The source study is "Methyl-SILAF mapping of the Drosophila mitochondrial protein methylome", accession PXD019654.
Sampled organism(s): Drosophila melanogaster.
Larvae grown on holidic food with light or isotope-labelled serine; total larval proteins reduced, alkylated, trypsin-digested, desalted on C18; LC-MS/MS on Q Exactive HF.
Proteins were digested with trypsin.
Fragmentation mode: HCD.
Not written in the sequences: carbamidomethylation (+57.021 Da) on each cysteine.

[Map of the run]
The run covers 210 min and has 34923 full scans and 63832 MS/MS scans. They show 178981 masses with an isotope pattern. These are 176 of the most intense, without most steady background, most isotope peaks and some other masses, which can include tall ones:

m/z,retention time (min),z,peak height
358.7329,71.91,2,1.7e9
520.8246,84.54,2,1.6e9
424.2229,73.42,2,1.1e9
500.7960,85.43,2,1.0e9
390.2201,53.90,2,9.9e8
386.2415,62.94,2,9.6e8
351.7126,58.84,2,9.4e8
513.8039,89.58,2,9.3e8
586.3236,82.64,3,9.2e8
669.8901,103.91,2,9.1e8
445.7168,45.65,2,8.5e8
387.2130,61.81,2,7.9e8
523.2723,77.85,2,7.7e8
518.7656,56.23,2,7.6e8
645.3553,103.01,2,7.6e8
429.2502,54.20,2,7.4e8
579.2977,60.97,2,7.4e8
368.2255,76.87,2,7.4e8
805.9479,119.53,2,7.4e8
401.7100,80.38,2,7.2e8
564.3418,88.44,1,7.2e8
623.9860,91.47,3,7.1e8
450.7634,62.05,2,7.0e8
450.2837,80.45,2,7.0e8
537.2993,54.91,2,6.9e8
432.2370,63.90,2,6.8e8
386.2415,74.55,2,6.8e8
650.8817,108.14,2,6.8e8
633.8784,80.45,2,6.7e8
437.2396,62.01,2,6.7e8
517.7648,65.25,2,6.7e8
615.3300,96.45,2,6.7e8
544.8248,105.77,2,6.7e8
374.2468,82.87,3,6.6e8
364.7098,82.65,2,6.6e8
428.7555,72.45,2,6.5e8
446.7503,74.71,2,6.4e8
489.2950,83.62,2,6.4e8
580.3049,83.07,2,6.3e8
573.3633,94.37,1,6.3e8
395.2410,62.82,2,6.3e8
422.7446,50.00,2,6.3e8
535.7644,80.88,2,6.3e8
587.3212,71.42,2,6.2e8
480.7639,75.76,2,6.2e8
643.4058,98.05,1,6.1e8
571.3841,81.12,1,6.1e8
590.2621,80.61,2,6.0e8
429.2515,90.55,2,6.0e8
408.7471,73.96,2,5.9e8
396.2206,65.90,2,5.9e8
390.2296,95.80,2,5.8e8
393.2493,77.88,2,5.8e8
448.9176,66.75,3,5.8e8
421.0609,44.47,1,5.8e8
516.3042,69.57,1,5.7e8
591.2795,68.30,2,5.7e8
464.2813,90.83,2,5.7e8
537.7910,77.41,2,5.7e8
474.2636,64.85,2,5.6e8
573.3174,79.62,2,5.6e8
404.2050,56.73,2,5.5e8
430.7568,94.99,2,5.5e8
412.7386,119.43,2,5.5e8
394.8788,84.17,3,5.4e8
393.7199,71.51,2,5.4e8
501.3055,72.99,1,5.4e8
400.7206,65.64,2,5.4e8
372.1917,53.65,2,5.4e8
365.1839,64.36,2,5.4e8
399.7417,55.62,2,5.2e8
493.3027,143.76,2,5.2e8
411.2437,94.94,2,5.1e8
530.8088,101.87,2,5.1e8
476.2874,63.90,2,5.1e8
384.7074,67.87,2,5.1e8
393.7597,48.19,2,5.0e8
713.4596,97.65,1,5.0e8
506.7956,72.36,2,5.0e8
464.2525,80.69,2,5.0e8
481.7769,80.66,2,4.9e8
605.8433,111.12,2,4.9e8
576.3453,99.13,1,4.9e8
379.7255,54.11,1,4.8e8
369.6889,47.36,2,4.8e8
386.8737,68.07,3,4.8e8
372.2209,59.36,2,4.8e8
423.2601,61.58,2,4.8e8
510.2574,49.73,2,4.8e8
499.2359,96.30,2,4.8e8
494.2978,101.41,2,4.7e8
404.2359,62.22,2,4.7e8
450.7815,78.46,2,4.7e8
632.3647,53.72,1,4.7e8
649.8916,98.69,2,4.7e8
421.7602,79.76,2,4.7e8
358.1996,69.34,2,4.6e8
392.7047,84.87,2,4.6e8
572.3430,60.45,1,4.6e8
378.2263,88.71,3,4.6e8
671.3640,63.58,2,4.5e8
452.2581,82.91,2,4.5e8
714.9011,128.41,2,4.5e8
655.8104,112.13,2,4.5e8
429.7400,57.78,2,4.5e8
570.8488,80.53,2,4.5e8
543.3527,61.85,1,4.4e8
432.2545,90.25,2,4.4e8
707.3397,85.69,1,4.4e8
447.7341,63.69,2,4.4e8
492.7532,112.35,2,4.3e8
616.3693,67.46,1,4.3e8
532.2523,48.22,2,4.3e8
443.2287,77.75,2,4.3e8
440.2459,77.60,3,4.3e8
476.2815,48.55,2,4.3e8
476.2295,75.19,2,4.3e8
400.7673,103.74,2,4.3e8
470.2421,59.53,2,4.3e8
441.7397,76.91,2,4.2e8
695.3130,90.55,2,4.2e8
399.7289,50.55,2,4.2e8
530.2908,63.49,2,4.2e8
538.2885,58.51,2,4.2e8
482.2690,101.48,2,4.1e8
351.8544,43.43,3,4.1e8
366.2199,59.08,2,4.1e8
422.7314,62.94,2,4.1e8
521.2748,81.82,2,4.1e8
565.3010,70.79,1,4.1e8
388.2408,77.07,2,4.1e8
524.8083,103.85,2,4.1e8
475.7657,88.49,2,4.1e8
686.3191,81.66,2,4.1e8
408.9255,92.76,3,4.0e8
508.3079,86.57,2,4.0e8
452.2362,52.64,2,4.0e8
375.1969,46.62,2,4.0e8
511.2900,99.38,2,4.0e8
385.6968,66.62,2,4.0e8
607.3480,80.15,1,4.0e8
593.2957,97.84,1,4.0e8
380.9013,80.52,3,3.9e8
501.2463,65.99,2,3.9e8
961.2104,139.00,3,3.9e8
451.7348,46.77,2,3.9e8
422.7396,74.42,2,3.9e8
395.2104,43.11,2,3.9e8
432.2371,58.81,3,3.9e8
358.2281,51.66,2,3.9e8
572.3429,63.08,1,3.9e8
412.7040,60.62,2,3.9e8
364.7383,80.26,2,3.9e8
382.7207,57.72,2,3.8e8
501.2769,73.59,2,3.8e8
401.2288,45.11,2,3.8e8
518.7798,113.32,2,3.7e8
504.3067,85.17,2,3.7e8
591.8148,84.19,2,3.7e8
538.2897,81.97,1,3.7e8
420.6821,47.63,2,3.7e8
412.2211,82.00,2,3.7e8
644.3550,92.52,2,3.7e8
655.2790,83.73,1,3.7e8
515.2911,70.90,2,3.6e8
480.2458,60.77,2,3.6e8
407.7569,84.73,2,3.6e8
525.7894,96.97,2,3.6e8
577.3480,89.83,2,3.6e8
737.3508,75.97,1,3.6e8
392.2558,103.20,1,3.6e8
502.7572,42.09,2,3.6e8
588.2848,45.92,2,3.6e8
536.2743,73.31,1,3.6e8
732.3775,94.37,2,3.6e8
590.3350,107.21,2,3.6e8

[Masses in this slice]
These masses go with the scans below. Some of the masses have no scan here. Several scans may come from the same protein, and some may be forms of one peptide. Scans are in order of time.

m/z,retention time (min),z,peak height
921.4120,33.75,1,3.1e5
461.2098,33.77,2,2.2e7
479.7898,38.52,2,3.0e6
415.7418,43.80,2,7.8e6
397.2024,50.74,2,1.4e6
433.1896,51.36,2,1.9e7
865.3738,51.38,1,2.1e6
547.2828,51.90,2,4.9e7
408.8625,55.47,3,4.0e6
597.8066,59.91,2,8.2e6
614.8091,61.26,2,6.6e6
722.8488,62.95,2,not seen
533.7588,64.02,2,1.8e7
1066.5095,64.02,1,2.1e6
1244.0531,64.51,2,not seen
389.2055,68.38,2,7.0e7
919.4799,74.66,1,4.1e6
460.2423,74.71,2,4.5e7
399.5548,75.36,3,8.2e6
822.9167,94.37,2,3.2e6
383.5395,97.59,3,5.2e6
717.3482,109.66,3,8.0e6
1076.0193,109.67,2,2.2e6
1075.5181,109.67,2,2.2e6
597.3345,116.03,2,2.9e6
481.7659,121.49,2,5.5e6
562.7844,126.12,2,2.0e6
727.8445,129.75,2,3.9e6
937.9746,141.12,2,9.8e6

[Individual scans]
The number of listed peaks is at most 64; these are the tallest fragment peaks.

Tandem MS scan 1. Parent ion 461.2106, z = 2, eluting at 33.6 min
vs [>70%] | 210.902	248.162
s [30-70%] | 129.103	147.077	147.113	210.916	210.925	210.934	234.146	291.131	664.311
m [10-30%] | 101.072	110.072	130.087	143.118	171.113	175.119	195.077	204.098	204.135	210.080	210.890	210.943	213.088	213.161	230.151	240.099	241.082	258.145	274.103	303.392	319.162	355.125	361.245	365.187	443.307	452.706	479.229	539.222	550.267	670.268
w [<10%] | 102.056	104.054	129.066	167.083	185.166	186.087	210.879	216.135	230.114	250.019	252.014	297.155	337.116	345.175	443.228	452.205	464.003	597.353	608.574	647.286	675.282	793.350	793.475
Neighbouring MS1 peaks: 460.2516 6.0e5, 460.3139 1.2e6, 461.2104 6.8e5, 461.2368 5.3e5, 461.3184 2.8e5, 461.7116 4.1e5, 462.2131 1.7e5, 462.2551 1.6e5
Assignment: QENANMSK, 0.99
Source protein: Putative apoptosis-inducing factor 1, mitochondrial (AIF, Q9VQ79)
Assigned peaks: 101.072 is a1; 102.056 is imm E; 104.054 is imm M; 129.103 is y1-H2O; 130.087 is y1-NH3; 147.113 is y1; 216.135 is y2-H2O; 230.114 is a2; 234.146 is y2; 240.099 is b2-H2O; 241.082 is b2-NH3; 355.125 is b3-NH3; 365.187 is y3; 452.205 is p-H2O^2+; 479.229 is y4; 539.222 is b5-H2O; 550.267 is y5; 647.286 is y6-NH3; 664.311 is y6; 670.268 is b6-H2O; 793.350 is y7

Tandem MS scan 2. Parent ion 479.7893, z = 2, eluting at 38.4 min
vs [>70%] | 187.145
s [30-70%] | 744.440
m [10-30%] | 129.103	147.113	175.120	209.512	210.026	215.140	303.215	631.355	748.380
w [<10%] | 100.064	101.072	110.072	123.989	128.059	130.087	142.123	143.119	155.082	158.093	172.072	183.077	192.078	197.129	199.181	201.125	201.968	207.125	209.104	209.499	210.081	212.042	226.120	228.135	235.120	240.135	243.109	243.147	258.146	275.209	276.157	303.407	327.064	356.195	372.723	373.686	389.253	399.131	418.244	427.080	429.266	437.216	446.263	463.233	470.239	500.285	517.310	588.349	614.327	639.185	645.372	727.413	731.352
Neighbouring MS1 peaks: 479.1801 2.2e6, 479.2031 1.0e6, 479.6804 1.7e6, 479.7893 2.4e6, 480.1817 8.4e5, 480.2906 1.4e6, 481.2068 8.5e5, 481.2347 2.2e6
Assignment: TIINQNKK, 0.99
Source protein: Putative apoptosis-inducing factor 1, mitochondrial (AIF, Q9VQ79)
Assigned peaks: 101.072 is imm Q; 129.103 is y1-H2O; 130.087 is y1-NH3; 147.113 is y1; 187.145 is a2; 197.129 is b2-H2O; 215.140 is b2; 228.135 is int(IN); 243.109 is int(NQ); 243.147 is int(NK); 275.209 is y2; 356.195 is int(INQ); 372.723 is y6^2+; 389.253 is y3; 429.266 is y7^2+; 470.239 is int(INQN); 500.285 is y4-NH3; 517.310 is y4; 614.327 is y5-NH3; 631.355 is y5; 727.413 is y6-NH3; 744.440 is y6

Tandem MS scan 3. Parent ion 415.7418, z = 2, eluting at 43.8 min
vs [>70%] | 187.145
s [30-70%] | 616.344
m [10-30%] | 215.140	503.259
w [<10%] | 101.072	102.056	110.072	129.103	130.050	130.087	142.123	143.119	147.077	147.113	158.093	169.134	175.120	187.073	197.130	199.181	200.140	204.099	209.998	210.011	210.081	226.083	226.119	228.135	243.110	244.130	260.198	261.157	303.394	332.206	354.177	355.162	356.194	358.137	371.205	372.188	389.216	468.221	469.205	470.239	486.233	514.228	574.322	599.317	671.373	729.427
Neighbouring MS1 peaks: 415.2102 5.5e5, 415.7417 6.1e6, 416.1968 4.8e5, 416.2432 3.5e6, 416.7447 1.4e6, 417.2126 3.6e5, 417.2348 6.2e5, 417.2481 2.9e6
Relative to scan 2, the neutral mass is about 128.10 Da lighter. Recurring here: scan 2's b2 and y1. Moved by the same mass: that scan's y3 to 261.157 (y2 here), y4 to 389.216 (y3 here), y5 to 503.259 (y4 here), y6 to 616.344 (y5 here).
Assignment: TIINQNK, 0.99
Source protein: Putative apoptosis-inducing factor 1, mitochondrial (AIF, Q9VQ79)
Assigned peaks: 101.072 is imm Q; 129.103 is y1-H2O; 130.087 is y1-NH3; 147.113 is y1; 187.145 is a2; 197.130 is b2-H2O; 200.140 is int(IN-CO); 215.140 is b2; 228.135 is int(IN); 243.110 is int(NQ); 244.130 is y2-NH3; 261.157 is y2; 356.194 is int(INQ); 371.205 is y3-H2O; 372.188 is y3-NH3; 389.216 is y3; 470.239 is int(INQN); 486.233 is y4-NH3; 503.259 is y4; 599.317 is y5-NH3; 616.344 is y5; 729.427 is y6

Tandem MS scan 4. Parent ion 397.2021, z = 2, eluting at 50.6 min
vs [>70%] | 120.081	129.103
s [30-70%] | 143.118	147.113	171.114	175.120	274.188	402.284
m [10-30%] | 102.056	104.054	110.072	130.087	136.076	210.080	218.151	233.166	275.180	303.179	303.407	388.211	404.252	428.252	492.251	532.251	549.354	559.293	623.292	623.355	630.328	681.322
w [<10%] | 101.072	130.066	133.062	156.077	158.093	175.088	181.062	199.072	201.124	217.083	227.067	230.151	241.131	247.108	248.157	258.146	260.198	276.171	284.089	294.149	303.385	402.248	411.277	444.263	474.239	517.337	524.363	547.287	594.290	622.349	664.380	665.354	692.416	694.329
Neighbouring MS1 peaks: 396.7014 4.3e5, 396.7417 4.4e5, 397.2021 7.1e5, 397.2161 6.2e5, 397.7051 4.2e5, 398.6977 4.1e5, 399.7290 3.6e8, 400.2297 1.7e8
Assignment: VAMPTM[+15.9949]K, 0.99
Source protein: Probable methylmalonate-semialdehyde/malonate-semialdehyde dehydrogenase [acylating], mitochondrial (CG17896, Q7KW39)
Assigned peaks: 104.054 is imm M; 129.103 is y1-H2O; 130.087 is y1-NH3; 143.118 is a2; 147.113 is y1; 171.114 is b2; 230.151 is y2-CH4SO; 294.149 is y2; 428.252 is y4-CH4SO; 474.239 is y4-H2O; 492.251 is y4; 559.293 is y5-CH4SO; 623.292 is y5; 630.328 is y6-CH4SO; 694.329 is y6

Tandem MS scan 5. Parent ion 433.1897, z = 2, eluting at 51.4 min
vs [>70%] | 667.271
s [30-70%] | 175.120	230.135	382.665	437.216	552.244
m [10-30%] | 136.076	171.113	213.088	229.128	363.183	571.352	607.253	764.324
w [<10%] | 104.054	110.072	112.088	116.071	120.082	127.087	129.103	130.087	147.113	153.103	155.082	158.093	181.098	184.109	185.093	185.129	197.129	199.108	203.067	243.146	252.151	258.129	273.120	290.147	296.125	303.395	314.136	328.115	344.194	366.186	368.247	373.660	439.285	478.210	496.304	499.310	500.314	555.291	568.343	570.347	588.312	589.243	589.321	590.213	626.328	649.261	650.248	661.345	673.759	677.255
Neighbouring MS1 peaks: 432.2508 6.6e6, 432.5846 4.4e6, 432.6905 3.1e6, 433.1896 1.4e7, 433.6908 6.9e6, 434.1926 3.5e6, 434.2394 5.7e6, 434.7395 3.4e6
Assignment: TPDDFDR, 0.99
Source protein: Putative apoptosis-inducing factor 1, mitochondrial (AIF, Q9VQ79)
Assigned peaks: 112.088 is imm R-NH3; 120.082 is imm F; 158.093 is y1-NH3; 171.113 is a2; 175.120 is y1; 181.098 is b2-H2O; 185.093 is int(PD-CO); 199.108 is b2; 213.088 is int(PD); 273.120 is y2-NH3; 290.147 is y2; 296.125 is b3-H2O; 314.136 is b3; 328.115 is int(PDD); 373.660 is y6-H2O^2+; 382.665 is y6^2+; 437.216 is y3; 552.244 is y4; 590.213 is int(PDDFD); 649.261 is y5-H2O; 650.248 is y5-NH3; 667.271 is y5; 764.324 is y6

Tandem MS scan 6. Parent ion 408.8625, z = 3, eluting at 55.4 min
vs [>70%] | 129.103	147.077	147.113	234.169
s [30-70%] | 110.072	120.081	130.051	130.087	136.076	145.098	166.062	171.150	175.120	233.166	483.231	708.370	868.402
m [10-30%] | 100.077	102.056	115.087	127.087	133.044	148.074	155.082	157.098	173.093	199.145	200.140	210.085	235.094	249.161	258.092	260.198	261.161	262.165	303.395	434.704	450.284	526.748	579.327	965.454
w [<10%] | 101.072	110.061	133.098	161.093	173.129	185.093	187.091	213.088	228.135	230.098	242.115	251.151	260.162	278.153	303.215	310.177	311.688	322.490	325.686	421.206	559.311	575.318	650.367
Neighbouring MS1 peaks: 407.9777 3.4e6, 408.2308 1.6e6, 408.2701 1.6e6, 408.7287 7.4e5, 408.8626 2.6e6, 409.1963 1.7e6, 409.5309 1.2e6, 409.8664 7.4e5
Assignment: ATSPCEEFKR, 0.99
Source protein: Putative apoptosis-inducing factor 1, mitochondrial (AIF, Q9VQ79)
Assigned peaks: 102.056 is imm E; 120.081 is imm F; 133.044 is imm C(cam); 145.098 is a2; 155.082 is b2-H2O; 173.093 is b2; 175.120 is y1; 242.115 is b3-H2O; 303.215 is y2; 322.490 is y7^3+; 434.704 is y6^2+; 450.284 is y3; 483.231 is y7^2+; 526.748 is y8^2+; 579.327 is y4; 708.370 is y5; 868.402 is y6; 965.454 is y7

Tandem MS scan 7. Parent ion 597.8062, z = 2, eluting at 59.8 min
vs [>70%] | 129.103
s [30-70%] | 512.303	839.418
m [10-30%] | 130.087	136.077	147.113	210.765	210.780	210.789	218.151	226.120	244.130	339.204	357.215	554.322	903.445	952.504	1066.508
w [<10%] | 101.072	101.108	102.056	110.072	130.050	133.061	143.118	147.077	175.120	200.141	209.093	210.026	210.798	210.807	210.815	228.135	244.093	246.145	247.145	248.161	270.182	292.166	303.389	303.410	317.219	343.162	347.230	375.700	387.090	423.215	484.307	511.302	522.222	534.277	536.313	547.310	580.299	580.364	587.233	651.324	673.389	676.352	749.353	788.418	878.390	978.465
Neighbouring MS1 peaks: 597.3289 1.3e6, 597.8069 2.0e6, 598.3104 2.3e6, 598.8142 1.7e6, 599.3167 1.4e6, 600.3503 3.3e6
Assignment: KYDDLNEVAK, 0.99
Source protein: Putative apoptosis-inducing factor 1, mitochondrial (AIF, Q9VQ79)
Assigned peaks: 101.108 is a1; 102.056 is imm E; 129.103 is y1-H2O; 130.087 is y1-NH3; 136.077 is imm Y; 147.113 is y1; 200.141 is y2-H2O; 218.151 is y2; 292.166 is b2; 317.219 is y3; 343.162 is int(DLN); 522.222 is b4; 673.389 is y6; 749.353 is b6; 788.418 is y7; 878.390 is b7; 903.445 is y8; 1066.508 is y9

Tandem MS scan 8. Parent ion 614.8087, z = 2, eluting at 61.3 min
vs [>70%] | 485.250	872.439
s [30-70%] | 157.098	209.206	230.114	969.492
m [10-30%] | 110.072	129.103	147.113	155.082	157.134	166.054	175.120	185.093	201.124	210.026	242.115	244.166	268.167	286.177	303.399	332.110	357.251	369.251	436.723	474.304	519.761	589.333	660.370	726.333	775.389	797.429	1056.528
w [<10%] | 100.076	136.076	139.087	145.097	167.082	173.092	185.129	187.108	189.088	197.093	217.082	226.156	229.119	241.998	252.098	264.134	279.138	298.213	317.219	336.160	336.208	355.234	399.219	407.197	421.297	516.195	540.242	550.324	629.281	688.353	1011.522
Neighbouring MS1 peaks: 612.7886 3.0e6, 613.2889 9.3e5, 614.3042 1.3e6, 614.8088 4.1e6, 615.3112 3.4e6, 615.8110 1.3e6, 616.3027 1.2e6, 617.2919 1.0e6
Assignment: ATSPPSSEDLPK, 0.99
Source protein: Putative apoptosis-inducing factor 1, mitochondrial (AIF, Q9VQ79)
Assigned peaks: 129.103 is y1-H2O; 145.097 is a2; 147.113 is y1; 155.082 is b2-H2O; 173.092 is b2; 226.156 is y2-H2O; 242.115 is b3-H2O; 244.166 is y2; 332.110 is int(SED); 357.251 is y3; 436.723 is y8^2+; 485.250 is y9^2+; 516.195 is int(PSSED); 519.761 is y10-H2O^2+; 629.281 is int(PSSEDL); 688.353 is y6; 775.389 is y7; 872.439 is y8; 969.492 is y9; 1056.528 is y10

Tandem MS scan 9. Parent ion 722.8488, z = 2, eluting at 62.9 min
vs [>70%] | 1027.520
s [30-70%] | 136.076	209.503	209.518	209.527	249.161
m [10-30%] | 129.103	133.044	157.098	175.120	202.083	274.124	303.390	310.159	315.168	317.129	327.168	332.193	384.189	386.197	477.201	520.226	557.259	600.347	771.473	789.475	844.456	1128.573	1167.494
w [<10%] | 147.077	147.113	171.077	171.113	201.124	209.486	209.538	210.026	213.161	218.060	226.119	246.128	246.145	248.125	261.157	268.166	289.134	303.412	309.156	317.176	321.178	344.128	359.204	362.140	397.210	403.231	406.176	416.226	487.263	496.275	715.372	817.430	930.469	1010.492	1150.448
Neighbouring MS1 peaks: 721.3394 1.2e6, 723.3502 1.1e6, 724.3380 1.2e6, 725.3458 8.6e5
Assignment: VGCTPNTDLAGPSR, 0.99
Source protein: Putative apoptosis-inducing factor 1, mitochondrial (AIF, Q9VQ79)
Assigned peaks: 129.103 is a2; 133.044 is imm C(cam); 157.098 is b2; 175.120 is y1; 226.119 is int(AGP); 289.134 is a3; 317.129 is b3; 359.204 is y3; 416.226 is y4; 487.263 is y5; 600.347 is y6; 715.372 is y7; 930.469 is y9; 1010.492 is y10-NH3; 1027.520 is y10; 1128.573 is y11

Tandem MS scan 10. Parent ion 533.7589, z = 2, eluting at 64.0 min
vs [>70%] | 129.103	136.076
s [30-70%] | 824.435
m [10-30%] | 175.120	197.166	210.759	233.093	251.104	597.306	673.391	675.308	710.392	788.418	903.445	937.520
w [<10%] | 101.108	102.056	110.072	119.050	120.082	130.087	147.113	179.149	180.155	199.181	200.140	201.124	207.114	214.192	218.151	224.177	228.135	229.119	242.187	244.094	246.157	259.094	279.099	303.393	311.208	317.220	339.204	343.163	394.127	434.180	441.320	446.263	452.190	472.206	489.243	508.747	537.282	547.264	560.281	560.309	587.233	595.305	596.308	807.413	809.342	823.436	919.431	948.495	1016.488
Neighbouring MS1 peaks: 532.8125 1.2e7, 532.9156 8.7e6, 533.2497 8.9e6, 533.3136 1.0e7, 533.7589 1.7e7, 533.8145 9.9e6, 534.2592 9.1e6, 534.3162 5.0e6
Relative to scan 7, the neutral mass is about 128.09 Da lighter. The peaks in common include scan 7's y1, y2, y3, y6, y7 and y8. Moved by the same mass: scan 7's b4 to 394.127 (b3 here).
Assignment: YDDLNEVAK, 0.99
Source protein: Putative apoptosis-inducing factor 1, mitochondrial (AIF, Q9VQ79)
Assigned peaks: 101.108 is imm K; 102.056 is imm E; 129.103 is y1-H2O; 130.087 is y1-NH3; 136.076 is imm Y; 147.113 is y1; 200.140 is y2-H2O; 201.124 is y2-NH3; 218.151 is y2; 251.104 is a2; 279.099 is b2; 317.220 is y3; 343.163 is int(DLN); 394.127 is b3; 446.263 is y4; 472.206 is int(DLNE); 560.309 is y5; 673.391 is y6; 788.418 is y7; 903.445 is y8

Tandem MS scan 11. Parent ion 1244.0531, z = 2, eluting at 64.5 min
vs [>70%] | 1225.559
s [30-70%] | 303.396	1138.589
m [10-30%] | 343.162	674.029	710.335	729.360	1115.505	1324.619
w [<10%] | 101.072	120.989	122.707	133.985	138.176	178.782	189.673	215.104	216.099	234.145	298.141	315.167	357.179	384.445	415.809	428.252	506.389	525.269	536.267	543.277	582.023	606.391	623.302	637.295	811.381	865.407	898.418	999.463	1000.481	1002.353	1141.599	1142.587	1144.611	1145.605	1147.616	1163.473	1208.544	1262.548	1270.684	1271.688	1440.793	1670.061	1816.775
Assignment: VDQLSESSDSDVPETSTSSSQSSK, 0.99
Source protein: Putative apoptosis-inducing factor 1, mitochondrial (AIF, Q9VQ79)
Assigned peaks: 101.072 is imm Q; 215.104 is b2; 216.099 is int(SQ); 234.145 is y2; 315.167 is a3; 343.162 is b3; 357.179 is int(DQL); 525.269 is b5-H2O; 536.267 is y5; 543.277 is b5; 623.302 is y6; 710.335 is y7; 811.381 is y8; 898.418 is y9; 999.463 is y10; 1163.473 is b11; 1225.559 is y12; 1262.548 is b12; 1324.619 is y13

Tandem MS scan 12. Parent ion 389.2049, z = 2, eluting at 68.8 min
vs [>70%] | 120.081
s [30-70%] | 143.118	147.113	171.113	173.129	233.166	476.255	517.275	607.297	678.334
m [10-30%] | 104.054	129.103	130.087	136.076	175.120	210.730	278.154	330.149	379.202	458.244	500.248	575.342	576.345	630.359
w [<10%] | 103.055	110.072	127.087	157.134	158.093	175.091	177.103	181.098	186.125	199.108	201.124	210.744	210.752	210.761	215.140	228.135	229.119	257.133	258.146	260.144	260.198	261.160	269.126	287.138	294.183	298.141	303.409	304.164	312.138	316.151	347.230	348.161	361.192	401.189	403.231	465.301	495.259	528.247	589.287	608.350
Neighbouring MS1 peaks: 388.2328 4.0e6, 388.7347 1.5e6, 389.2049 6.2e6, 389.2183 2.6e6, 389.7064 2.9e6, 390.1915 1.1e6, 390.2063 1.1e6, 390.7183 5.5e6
Relative to scan 4, this peptide measures about 15.99 Da lighter. Recurring here: scan 4's b2 and y1. Shifted by that mass: that scan's y2 to 278.154, y4 to 476.255, y5 to 607.297, y6 to 678.334.
Assignment: VAMPTMK, 0.99
Source protein: Probable methylmalonate-semialdehyde/malonate-semialdehyde dehydrogenase [acylating], mitochondrial (CG17896, Q7KW39)
Assigned peaks: 104.054 is imm M; 129.103 is y1-H2O; 130.087 is y1-NH3; 143.118 is a2; 147.113 is y1; 171.113 is b2; 260.144 is y2-H2O; 278.154 is y2; 312.138 is int(MPT-H2O); 330.149 is int(MPT); 361.192 is y3-H2O; 379.202 is y3; 401.189 is int(AMPT); 458.244 is y4-H2O; 476.255 is y4; 589.287 is y5-H2O; 607.297 is y5; 678.334 is y6

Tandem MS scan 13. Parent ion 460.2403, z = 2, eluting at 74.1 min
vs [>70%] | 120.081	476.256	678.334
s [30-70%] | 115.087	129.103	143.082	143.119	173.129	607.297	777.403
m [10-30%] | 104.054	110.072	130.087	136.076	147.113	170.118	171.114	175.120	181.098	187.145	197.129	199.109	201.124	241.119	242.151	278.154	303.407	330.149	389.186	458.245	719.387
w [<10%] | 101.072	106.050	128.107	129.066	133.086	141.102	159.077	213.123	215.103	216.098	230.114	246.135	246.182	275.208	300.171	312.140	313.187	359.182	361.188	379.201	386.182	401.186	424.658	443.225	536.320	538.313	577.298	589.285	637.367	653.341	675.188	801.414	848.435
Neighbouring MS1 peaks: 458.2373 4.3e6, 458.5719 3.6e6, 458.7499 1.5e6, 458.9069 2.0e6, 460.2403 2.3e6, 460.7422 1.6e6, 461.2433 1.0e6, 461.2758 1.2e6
Compared with scan 12, the neutral mass is about 142.07 Da heavier. Recurring here: that scan's y1, y2, y3, y4, y5 and y6. Moved by the same mass: that scan's b2 to 313.187 (b4 here).
Assignment: AAVAMPTMK, 0.99
Source protein: Probable methylmalonate-semialdehyde/malonate-semialdehyde dehydrogenase [acylating], mitochondrial (CG17896, Q7KW39)
Assigned peaks: 104.054 is imm M; 115.087 is a2; 129.103 is y1-H2O; 130.087 is y1-NH3; 143.082 is b2; 143.119 is int(AV-CO); 147.113 is y1; 171.114 is int(AV); 181.098 is int(PT-H2O); 199.109 is int(PT); 242.151 is b3; 278.154 is y2; 312.140 is int(MPT-H2O); 313.187 is b4; 330.149 is int(MPT); 361.188 is y3-H2O; 379.201 is y3; 401.186 is int(AMPT); 458.245 is y4-H2O; 476.256 is y4; 589.285 is y5-H2O; 607.297 is y5; 678.334 is y6; 777.403 is y7; 848.435 is y8

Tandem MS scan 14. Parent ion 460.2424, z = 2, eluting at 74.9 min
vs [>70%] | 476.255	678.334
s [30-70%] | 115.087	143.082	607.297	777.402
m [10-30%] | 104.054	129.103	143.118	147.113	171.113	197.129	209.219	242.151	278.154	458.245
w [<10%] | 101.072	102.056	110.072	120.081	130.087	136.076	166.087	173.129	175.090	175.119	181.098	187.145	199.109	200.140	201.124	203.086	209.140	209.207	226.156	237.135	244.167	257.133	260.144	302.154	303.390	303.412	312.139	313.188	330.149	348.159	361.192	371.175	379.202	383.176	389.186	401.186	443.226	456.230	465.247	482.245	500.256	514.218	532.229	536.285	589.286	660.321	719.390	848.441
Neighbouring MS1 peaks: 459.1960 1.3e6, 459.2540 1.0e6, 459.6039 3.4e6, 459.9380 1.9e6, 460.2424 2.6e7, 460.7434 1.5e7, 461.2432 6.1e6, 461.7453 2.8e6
The same precursor as scan 13. Shared peaks include scan 13's y1, y2, y3, y4, y5, y6, y7 and y8.
Assignment: AAVAMPTMK, 0.99
Source protein: Probable methylmalonate-semialdehyde/malonate-semialdehyde dehydrogenase [acylating], mitochondrial (CG17896, Q7KW39)
Assigned peaks: 104.054 is imm M; 115.087 is a2; 129.103 is y1-H2O; 130.087 is y1-NH3; 143.082 is b2; 143.118 is int(AV-CO); 147.113 is y1; 171.113 is int(AV); 175.090 is int(AM-CO); 181.098 is int(PT-H2O); 199.109 is int(PT); 203.086 is int(AM); 242.151 is b3; 260.144 is y2-H2O; 278.154 is y2; 302.154 is int(VAM); 312.139 is int(MPT-H2O); 313.188 is b4; 330.149 is int(MPT); 361.192 is y3-H2O; 379.202 is y3; 401.186 is int(AMPT); 458.245 is y4-H2O; 476.255 is y4; 589.286 is y5-H2O; 607.297 is y5; 660.321 is y6-H2O; 678.334 is y6; 777.402 is y7; 848.441 is y8

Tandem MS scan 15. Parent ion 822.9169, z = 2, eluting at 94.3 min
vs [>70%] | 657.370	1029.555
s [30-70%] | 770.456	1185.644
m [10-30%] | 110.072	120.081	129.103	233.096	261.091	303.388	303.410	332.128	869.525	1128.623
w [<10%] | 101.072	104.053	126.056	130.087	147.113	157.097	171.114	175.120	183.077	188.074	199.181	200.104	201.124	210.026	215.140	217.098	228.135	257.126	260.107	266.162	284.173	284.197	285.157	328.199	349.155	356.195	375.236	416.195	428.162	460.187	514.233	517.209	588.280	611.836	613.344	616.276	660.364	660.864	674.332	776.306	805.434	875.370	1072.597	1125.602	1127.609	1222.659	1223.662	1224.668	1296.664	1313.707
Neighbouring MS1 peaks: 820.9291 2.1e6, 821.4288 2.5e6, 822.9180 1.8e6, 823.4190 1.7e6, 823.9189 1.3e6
Assignment: MEAQGVCVIPNASIR, 0.99
Source protein: Putative apoptosis-inducing factor 1, mitochondrial (AIF, Q9VQ79)
Assigned peaks: 101.072 is imm Q; 104.053 is imm M; 129.103 is int(GV-CO); 157.097 is int(GV); 175.120 is y1; 200.104 is int(AQ); 201.124 is int(SI); 233.096 is a2; 257.126 is int(AQG); 260.107 is int(VC); 261.091 is b2; 285.157 is int(QGV); 332.128 is b3; 356.195 is int(AQGV); 375.236 is y3; 416.195 is int(GVCV); 460.187 is b4; 517.209 is b5; 588.280 is a6; 616.276 is b6; 657.370 is y6; 770.456 is y7; 776.306 is b7; 869.525 is y8; 875.370 is b8; 1029.555 is y9; 1128.623 is y10; 1185.644 is y11; 1313.707 is y12

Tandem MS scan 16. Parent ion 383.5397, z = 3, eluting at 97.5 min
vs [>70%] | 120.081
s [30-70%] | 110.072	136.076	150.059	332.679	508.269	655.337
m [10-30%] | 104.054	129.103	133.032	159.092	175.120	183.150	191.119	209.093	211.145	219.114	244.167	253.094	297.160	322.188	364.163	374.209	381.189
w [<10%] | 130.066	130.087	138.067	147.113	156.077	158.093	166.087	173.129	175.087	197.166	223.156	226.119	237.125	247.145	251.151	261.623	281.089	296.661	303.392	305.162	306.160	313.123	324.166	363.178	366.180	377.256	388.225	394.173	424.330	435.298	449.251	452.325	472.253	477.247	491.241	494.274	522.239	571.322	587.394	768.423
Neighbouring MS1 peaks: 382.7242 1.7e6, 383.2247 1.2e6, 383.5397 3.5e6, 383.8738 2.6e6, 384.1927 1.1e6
Assignment: KDHIFWFR, 0.99
Source protein: Small ribosomal subunit protein mS31 (mRpS31, Q95S88)
Assigned peaks: 110.072 is imm H; 120.081 is imm F; 158.093 is y1-NH3; 159.092 is imm W; 175.120 is y1; 223.156 is int(HI-CO); 226.119 is b2-H2O; 251.151 is int(HI); 253.094 is int(DH); 305.162 is y2-NH3; 322.188 is y2; 363.178 is b3-H2O; 364.163 is b3-NH3; 366.180 is int(DHI); 381.189 is b3; 477.247 is b4-NH3; 491.241 is y3-NH3; 494.274 is b4; 508.269 is y3; 655.337 is y4; 768.423 is y5

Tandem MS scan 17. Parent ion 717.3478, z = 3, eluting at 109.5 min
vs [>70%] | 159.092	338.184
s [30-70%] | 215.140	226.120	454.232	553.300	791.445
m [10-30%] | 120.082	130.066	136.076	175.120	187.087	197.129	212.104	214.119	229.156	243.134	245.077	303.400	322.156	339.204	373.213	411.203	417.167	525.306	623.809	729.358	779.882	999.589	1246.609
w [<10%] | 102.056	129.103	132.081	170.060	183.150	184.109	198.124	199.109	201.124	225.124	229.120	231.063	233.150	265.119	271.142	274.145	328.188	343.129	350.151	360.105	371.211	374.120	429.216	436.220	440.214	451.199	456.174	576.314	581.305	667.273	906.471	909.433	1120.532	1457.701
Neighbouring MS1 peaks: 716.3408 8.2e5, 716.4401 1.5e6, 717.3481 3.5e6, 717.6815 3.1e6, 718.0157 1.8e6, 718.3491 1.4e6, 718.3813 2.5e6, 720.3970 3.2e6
Assignment: ELWYTPNPNEDPIKDYR, 0.99
Source protein: Putative apoptosis-inducing factor 1, mitochondrial (AIF, Q9VQ79)
Assigned peaks: 102.056 is a1; 136.076 is imm Y; 159.092 is imm W; 175.120 is y1; 184.109 is int(PN-CO); 199.109 is int(TP); 212.104 is int(PN); 215.140 is a2; 225.124 is b2-H2O; 243.134 is b2; 245.077 is int(ED); 265.119 is int(YT); 322.156 is int(WY-CO); 338.184 is y2; 350.151 is int(WY); 411.203 is b3-H2O; 429.216 is b3; 451.199 is int(WYT); 456.174 is int(PNED); 581.305 is y4; 623.809 is y10^2+; 667.273 is int(PNPNED); 729.358 is y12^2+; 779.882 is y13^2+; 791.445 is y6; 906.471 is y7; 1246.609 is y10; 1457.701 is y12

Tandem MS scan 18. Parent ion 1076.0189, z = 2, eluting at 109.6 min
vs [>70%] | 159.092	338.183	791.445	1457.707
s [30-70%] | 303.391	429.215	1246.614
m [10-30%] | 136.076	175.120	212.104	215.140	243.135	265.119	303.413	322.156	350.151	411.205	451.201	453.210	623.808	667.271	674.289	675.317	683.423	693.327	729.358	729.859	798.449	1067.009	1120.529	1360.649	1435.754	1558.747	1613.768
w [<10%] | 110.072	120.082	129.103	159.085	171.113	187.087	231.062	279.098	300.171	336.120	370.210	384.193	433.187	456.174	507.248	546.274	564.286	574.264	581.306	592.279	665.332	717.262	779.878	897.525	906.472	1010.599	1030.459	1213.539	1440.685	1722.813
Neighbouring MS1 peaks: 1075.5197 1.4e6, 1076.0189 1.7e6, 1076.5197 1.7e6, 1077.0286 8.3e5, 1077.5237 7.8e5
Assignment: ELWYTPNPNEDPIKDYR isolated at M+1, 0.99
Source protein: Putative apoptosis-inducing factor 1, mitochondrial (AIF, Q9VQ79)
Assigned peaks: 136.076 is imm Y; 159.092 is imm W; 175.120 is y1; 212.104 is int(PN); 215.140 is a2; 243.135 is b2; 265.119 is int(YT); 279.098 is int(DY); 300.171 is int(LW); 322.156 is int(WY-CO); 338.183 is y2; 350.151 is int(WY); 411.205 is b3-H2O; 429.215 is b3; 433.187 is int(WYT-H2O); 451.201 is int(WYT); 453.210 is y3; 456.174 is int(PNED); 564.286 is a4; 574.264 is b4-H2O; 581.306 is y4; 592.279 is b4; 623.808 is y10^2+; 665.332 is a5; 667.271 is int(PNPNED); 675.317 is b5-H2O; 693.327 is b5; 729.358 is y12^2+; 729.859 is y12^2+ 13C; 779.878 is y13^2+; 791.445 is y6; 906.472 is y7; 1067.009 is p-NH3^2+; 1246.614 is y10; 1360.649 is y11; 1440.685 is y12-NH3; 1457.707 is y12; 1558.747 is y13

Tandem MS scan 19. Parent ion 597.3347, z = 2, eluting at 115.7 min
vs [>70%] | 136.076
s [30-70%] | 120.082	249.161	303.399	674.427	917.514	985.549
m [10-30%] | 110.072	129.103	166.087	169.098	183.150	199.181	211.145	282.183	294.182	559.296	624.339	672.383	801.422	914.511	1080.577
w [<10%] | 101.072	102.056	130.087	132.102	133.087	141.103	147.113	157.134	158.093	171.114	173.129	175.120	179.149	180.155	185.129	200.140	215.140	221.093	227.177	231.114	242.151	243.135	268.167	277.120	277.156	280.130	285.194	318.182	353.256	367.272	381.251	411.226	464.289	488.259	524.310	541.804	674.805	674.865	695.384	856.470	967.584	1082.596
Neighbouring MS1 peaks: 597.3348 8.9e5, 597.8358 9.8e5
Assignment: LYGGEPLGIFK, 0.99
Source protein: Small ribosomal subunit protein mS31 (mRpS31, Q95S88)
Assigned peaks: 102.056 is imm E; 120.082 is imm F; 129.103 is y1-H2O; 130.087 is y1-NH3; 136.076 is imm Y; 147.113 is y1; 171.114 is int(LG); 183.150 is int(PL-CO); 211.145 is int(PL); 221.093 is int(YG); 249.161 is a2; 268.167 is int(PLG); 277.156 is b2; 294.182 is y2; 318.182 is int(GIF); 381.251 is int(PLGI); 464.289 is y4; 674.427 is y6; 917.514 is y9; 1080.577 is y10

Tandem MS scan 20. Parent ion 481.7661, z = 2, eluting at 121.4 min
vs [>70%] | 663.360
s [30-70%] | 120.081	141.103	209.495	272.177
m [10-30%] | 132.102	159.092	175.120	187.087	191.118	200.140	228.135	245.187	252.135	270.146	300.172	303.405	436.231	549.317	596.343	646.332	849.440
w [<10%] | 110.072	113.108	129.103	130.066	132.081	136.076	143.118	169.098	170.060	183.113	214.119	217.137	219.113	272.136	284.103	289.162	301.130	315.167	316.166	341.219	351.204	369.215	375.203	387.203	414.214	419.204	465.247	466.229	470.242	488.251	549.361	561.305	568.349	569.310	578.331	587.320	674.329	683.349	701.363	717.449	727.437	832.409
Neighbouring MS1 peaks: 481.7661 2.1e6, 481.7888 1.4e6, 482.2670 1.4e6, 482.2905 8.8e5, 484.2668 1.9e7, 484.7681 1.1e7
Assignment: LWNLFNR, 0.99
Source protein: Putative apoptosis-inducing factor 1, mitochondrial (AIF, Q9VQ79)
Assigned peaks: 120.081 is imm F; 159.092 is imm W; 175.120 is y1; 200.140 is int(NL-CO); 228.135 is int(NL); 272.136 is y2-NH3; 272.177 is a2; 289.162 is y2; 300.172 is b2; 301.130 is int(WN); 375.203 is int(NLF); 414.214 is b3; 419.204 is y3-NH3; 436.231 is y3; 549.317 is y4; 646.332 is y5-NH3; 663.360 is y5; 832.409 is y6-NH3; 849.440 is y6

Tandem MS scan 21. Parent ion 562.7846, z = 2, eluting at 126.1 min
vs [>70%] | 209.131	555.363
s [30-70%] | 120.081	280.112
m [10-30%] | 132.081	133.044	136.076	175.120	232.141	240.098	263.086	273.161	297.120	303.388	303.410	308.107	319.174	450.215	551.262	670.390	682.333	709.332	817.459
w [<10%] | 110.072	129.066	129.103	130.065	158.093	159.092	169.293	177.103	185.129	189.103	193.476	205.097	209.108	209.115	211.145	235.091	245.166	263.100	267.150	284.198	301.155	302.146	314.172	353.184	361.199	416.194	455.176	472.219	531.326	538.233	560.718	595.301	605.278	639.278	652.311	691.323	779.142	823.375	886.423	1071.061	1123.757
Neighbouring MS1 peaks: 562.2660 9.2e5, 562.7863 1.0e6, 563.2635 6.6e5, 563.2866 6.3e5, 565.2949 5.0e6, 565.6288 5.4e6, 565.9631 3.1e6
Assignment: CFFDPLLGR, 0.98
Source protein: Putative apoptosis-inducing factor 1, mitochondrial (AIF, Q9VQ79)
Assigned peaks: 120.081 is imm F; 133.044 is a1; 158.093 is y1-NH3; 175.120 is y1; 232.141 is y2; 280.112 is a2; 284.198 is int(LLG); 308.107 is b2; 455.176 is b3; 555.363 is y5; 670.390 is y6; 817.459 is y7

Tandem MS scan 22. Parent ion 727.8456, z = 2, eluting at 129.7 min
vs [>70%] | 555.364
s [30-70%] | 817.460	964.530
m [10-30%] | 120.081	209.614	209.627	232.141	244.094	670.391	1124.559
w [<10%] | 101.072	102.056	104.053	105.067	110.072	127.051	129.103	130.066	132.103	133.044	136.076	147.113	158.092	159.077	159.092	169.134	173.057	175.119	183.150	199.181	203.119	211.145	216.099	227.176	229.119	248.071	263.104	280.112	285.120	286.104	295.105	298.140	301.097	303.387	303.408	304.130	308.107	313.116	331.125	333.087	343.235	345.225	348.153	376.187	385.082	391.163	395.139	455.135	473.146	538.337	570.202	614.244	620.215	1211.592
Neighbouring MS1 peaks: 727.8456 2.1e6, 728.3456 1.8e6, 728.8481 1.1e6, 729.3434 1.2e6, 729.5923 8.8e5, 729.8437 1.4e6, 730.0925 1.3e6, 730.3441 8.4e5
Compared with scan 21, the neutral mass is about 330.12 Da heavier. Recurring here: scan 21's y1, y2, y5, y6 and y7.
Assignment: GDASCFFDPLLGR, 0.99
Source protein: Putative apoptosis-inducing factor 1, mitochondrial (AIF, Q9VQ79)
Assigned peaks: 120.081 is imm F; 133.044 is imm C(cam); 158.092 is y1-NH3; 159.077 is int(AS); 173.057 is b2; 175.119 is y1; 183.150 is int(PL-CO); 199.181 is int(LL-CO); 211.145 is int(PL); 216.099 is a3; 227.176 is int(LL); 232.141 is y2; 244.094 is b3; 248.071 is int(SC); 263.104 is int(FD); 280.112 is int(CF-CO); 308.107 is int(CF); 313.116 is b4-H2O; 331.125 is b4; 345.225 is y3; 395.139 is int(SCF); 473.146 is b5-H2O; 538.337 is y5-NH3; 555.364 is y5; 570.202 is int(CFFD); 620.215 is b6-H2O; 670.391 is y6; 817.460 is y7; 964.530 is y8; 1124.559 is y9; 1211.592 is y10

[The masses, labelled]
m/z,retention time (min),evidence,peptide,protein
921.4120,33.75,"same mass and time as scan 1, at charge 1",QENANMSK,AIF
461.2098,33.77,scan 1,QENANMSK,AIF
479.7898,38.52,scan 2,TIINQNKK,AIF
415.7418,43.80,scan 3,TIINQNK,AIF
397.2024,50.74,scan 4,VAMPTM[+15.9949]K,CG17896
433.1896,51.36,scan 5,TPDDFDR,AIF
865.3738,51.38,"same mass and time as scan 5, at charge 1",TPDDFDR,AIF
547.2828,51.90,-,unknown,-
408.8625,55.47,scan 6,ATSPCEEFKR,AIF
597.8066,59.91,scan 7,KYDDLNEVAK,AIF
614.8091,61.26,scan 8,ATSPPSSEDLPK,AIF
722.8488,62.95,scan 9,VGCTPNTDLAGPSR,AIF
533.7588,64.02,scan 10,YDDLNEVAK,AIF
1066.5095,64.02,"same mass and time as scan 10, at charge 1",YDDLNEVAK,AIF
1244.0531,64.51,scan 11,VDQLSESSDSDVPETSTSSSQSSK,AIF
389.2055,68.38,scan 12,VAMPTMK,CG17896
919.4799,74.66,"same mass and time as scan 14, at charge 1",AAVAMPTMK,CG17896
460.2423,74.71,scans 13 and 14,AAVAMPTMK,CG17896
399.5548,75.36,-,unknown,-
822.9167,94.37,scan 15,MEAQGVCVIPNASIR,AIF
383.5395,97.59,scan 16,KDHIFWFR,mRpS31
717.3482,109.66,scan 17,ELWYTPNPNEDPIKDYR,AIF
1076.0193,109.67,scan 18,ELWYTPNPNEDPIKDYR isolated at M+1,AIF
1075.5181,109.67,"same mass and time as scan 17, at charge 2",ELWYTPNPNEDPIKDYR,AIF
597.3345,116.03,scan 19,LYGGEPLGIFK,mRpS31
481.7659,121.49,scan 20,LWNLFNR,AIF
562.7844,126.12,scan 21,CFFDPLLGR,AIF
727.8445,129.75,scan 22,GDASCFFDPLLGR,AIF
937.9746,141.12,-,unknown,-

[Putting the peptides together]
- Scans 1, 2, 3, 5, 6, 7, 8, 9, 10, 11, 15, 17, 18, 20, 21 and 22: 15 peptides of Putative apoptosis-inducing factor 1, mitochondrial (AIF, Q9VQ79). These scans cover residues 149-158, 242-253, 301-317, 411-417, 461-468, 482-496, 524-537, 563-575, 644-667, 705-711 and 717-733 of its 739 residues.
- Scans 4, 12, 13 and 14: 2 peptides of Probable methylmalonate-semialdehyde/malonate-semialdehyde dehydrogenase [acylating], mitochondrial (CG17896, Q7KW39). These scans cover residues 512-520 of its 520 residues.
- Scans 16 and 19: 2 peptides of Small ribosomal subunit protein mS31 (mRpS31, Q95S88). These scans cover residues 227-237 and 345-352 of its 376 residues.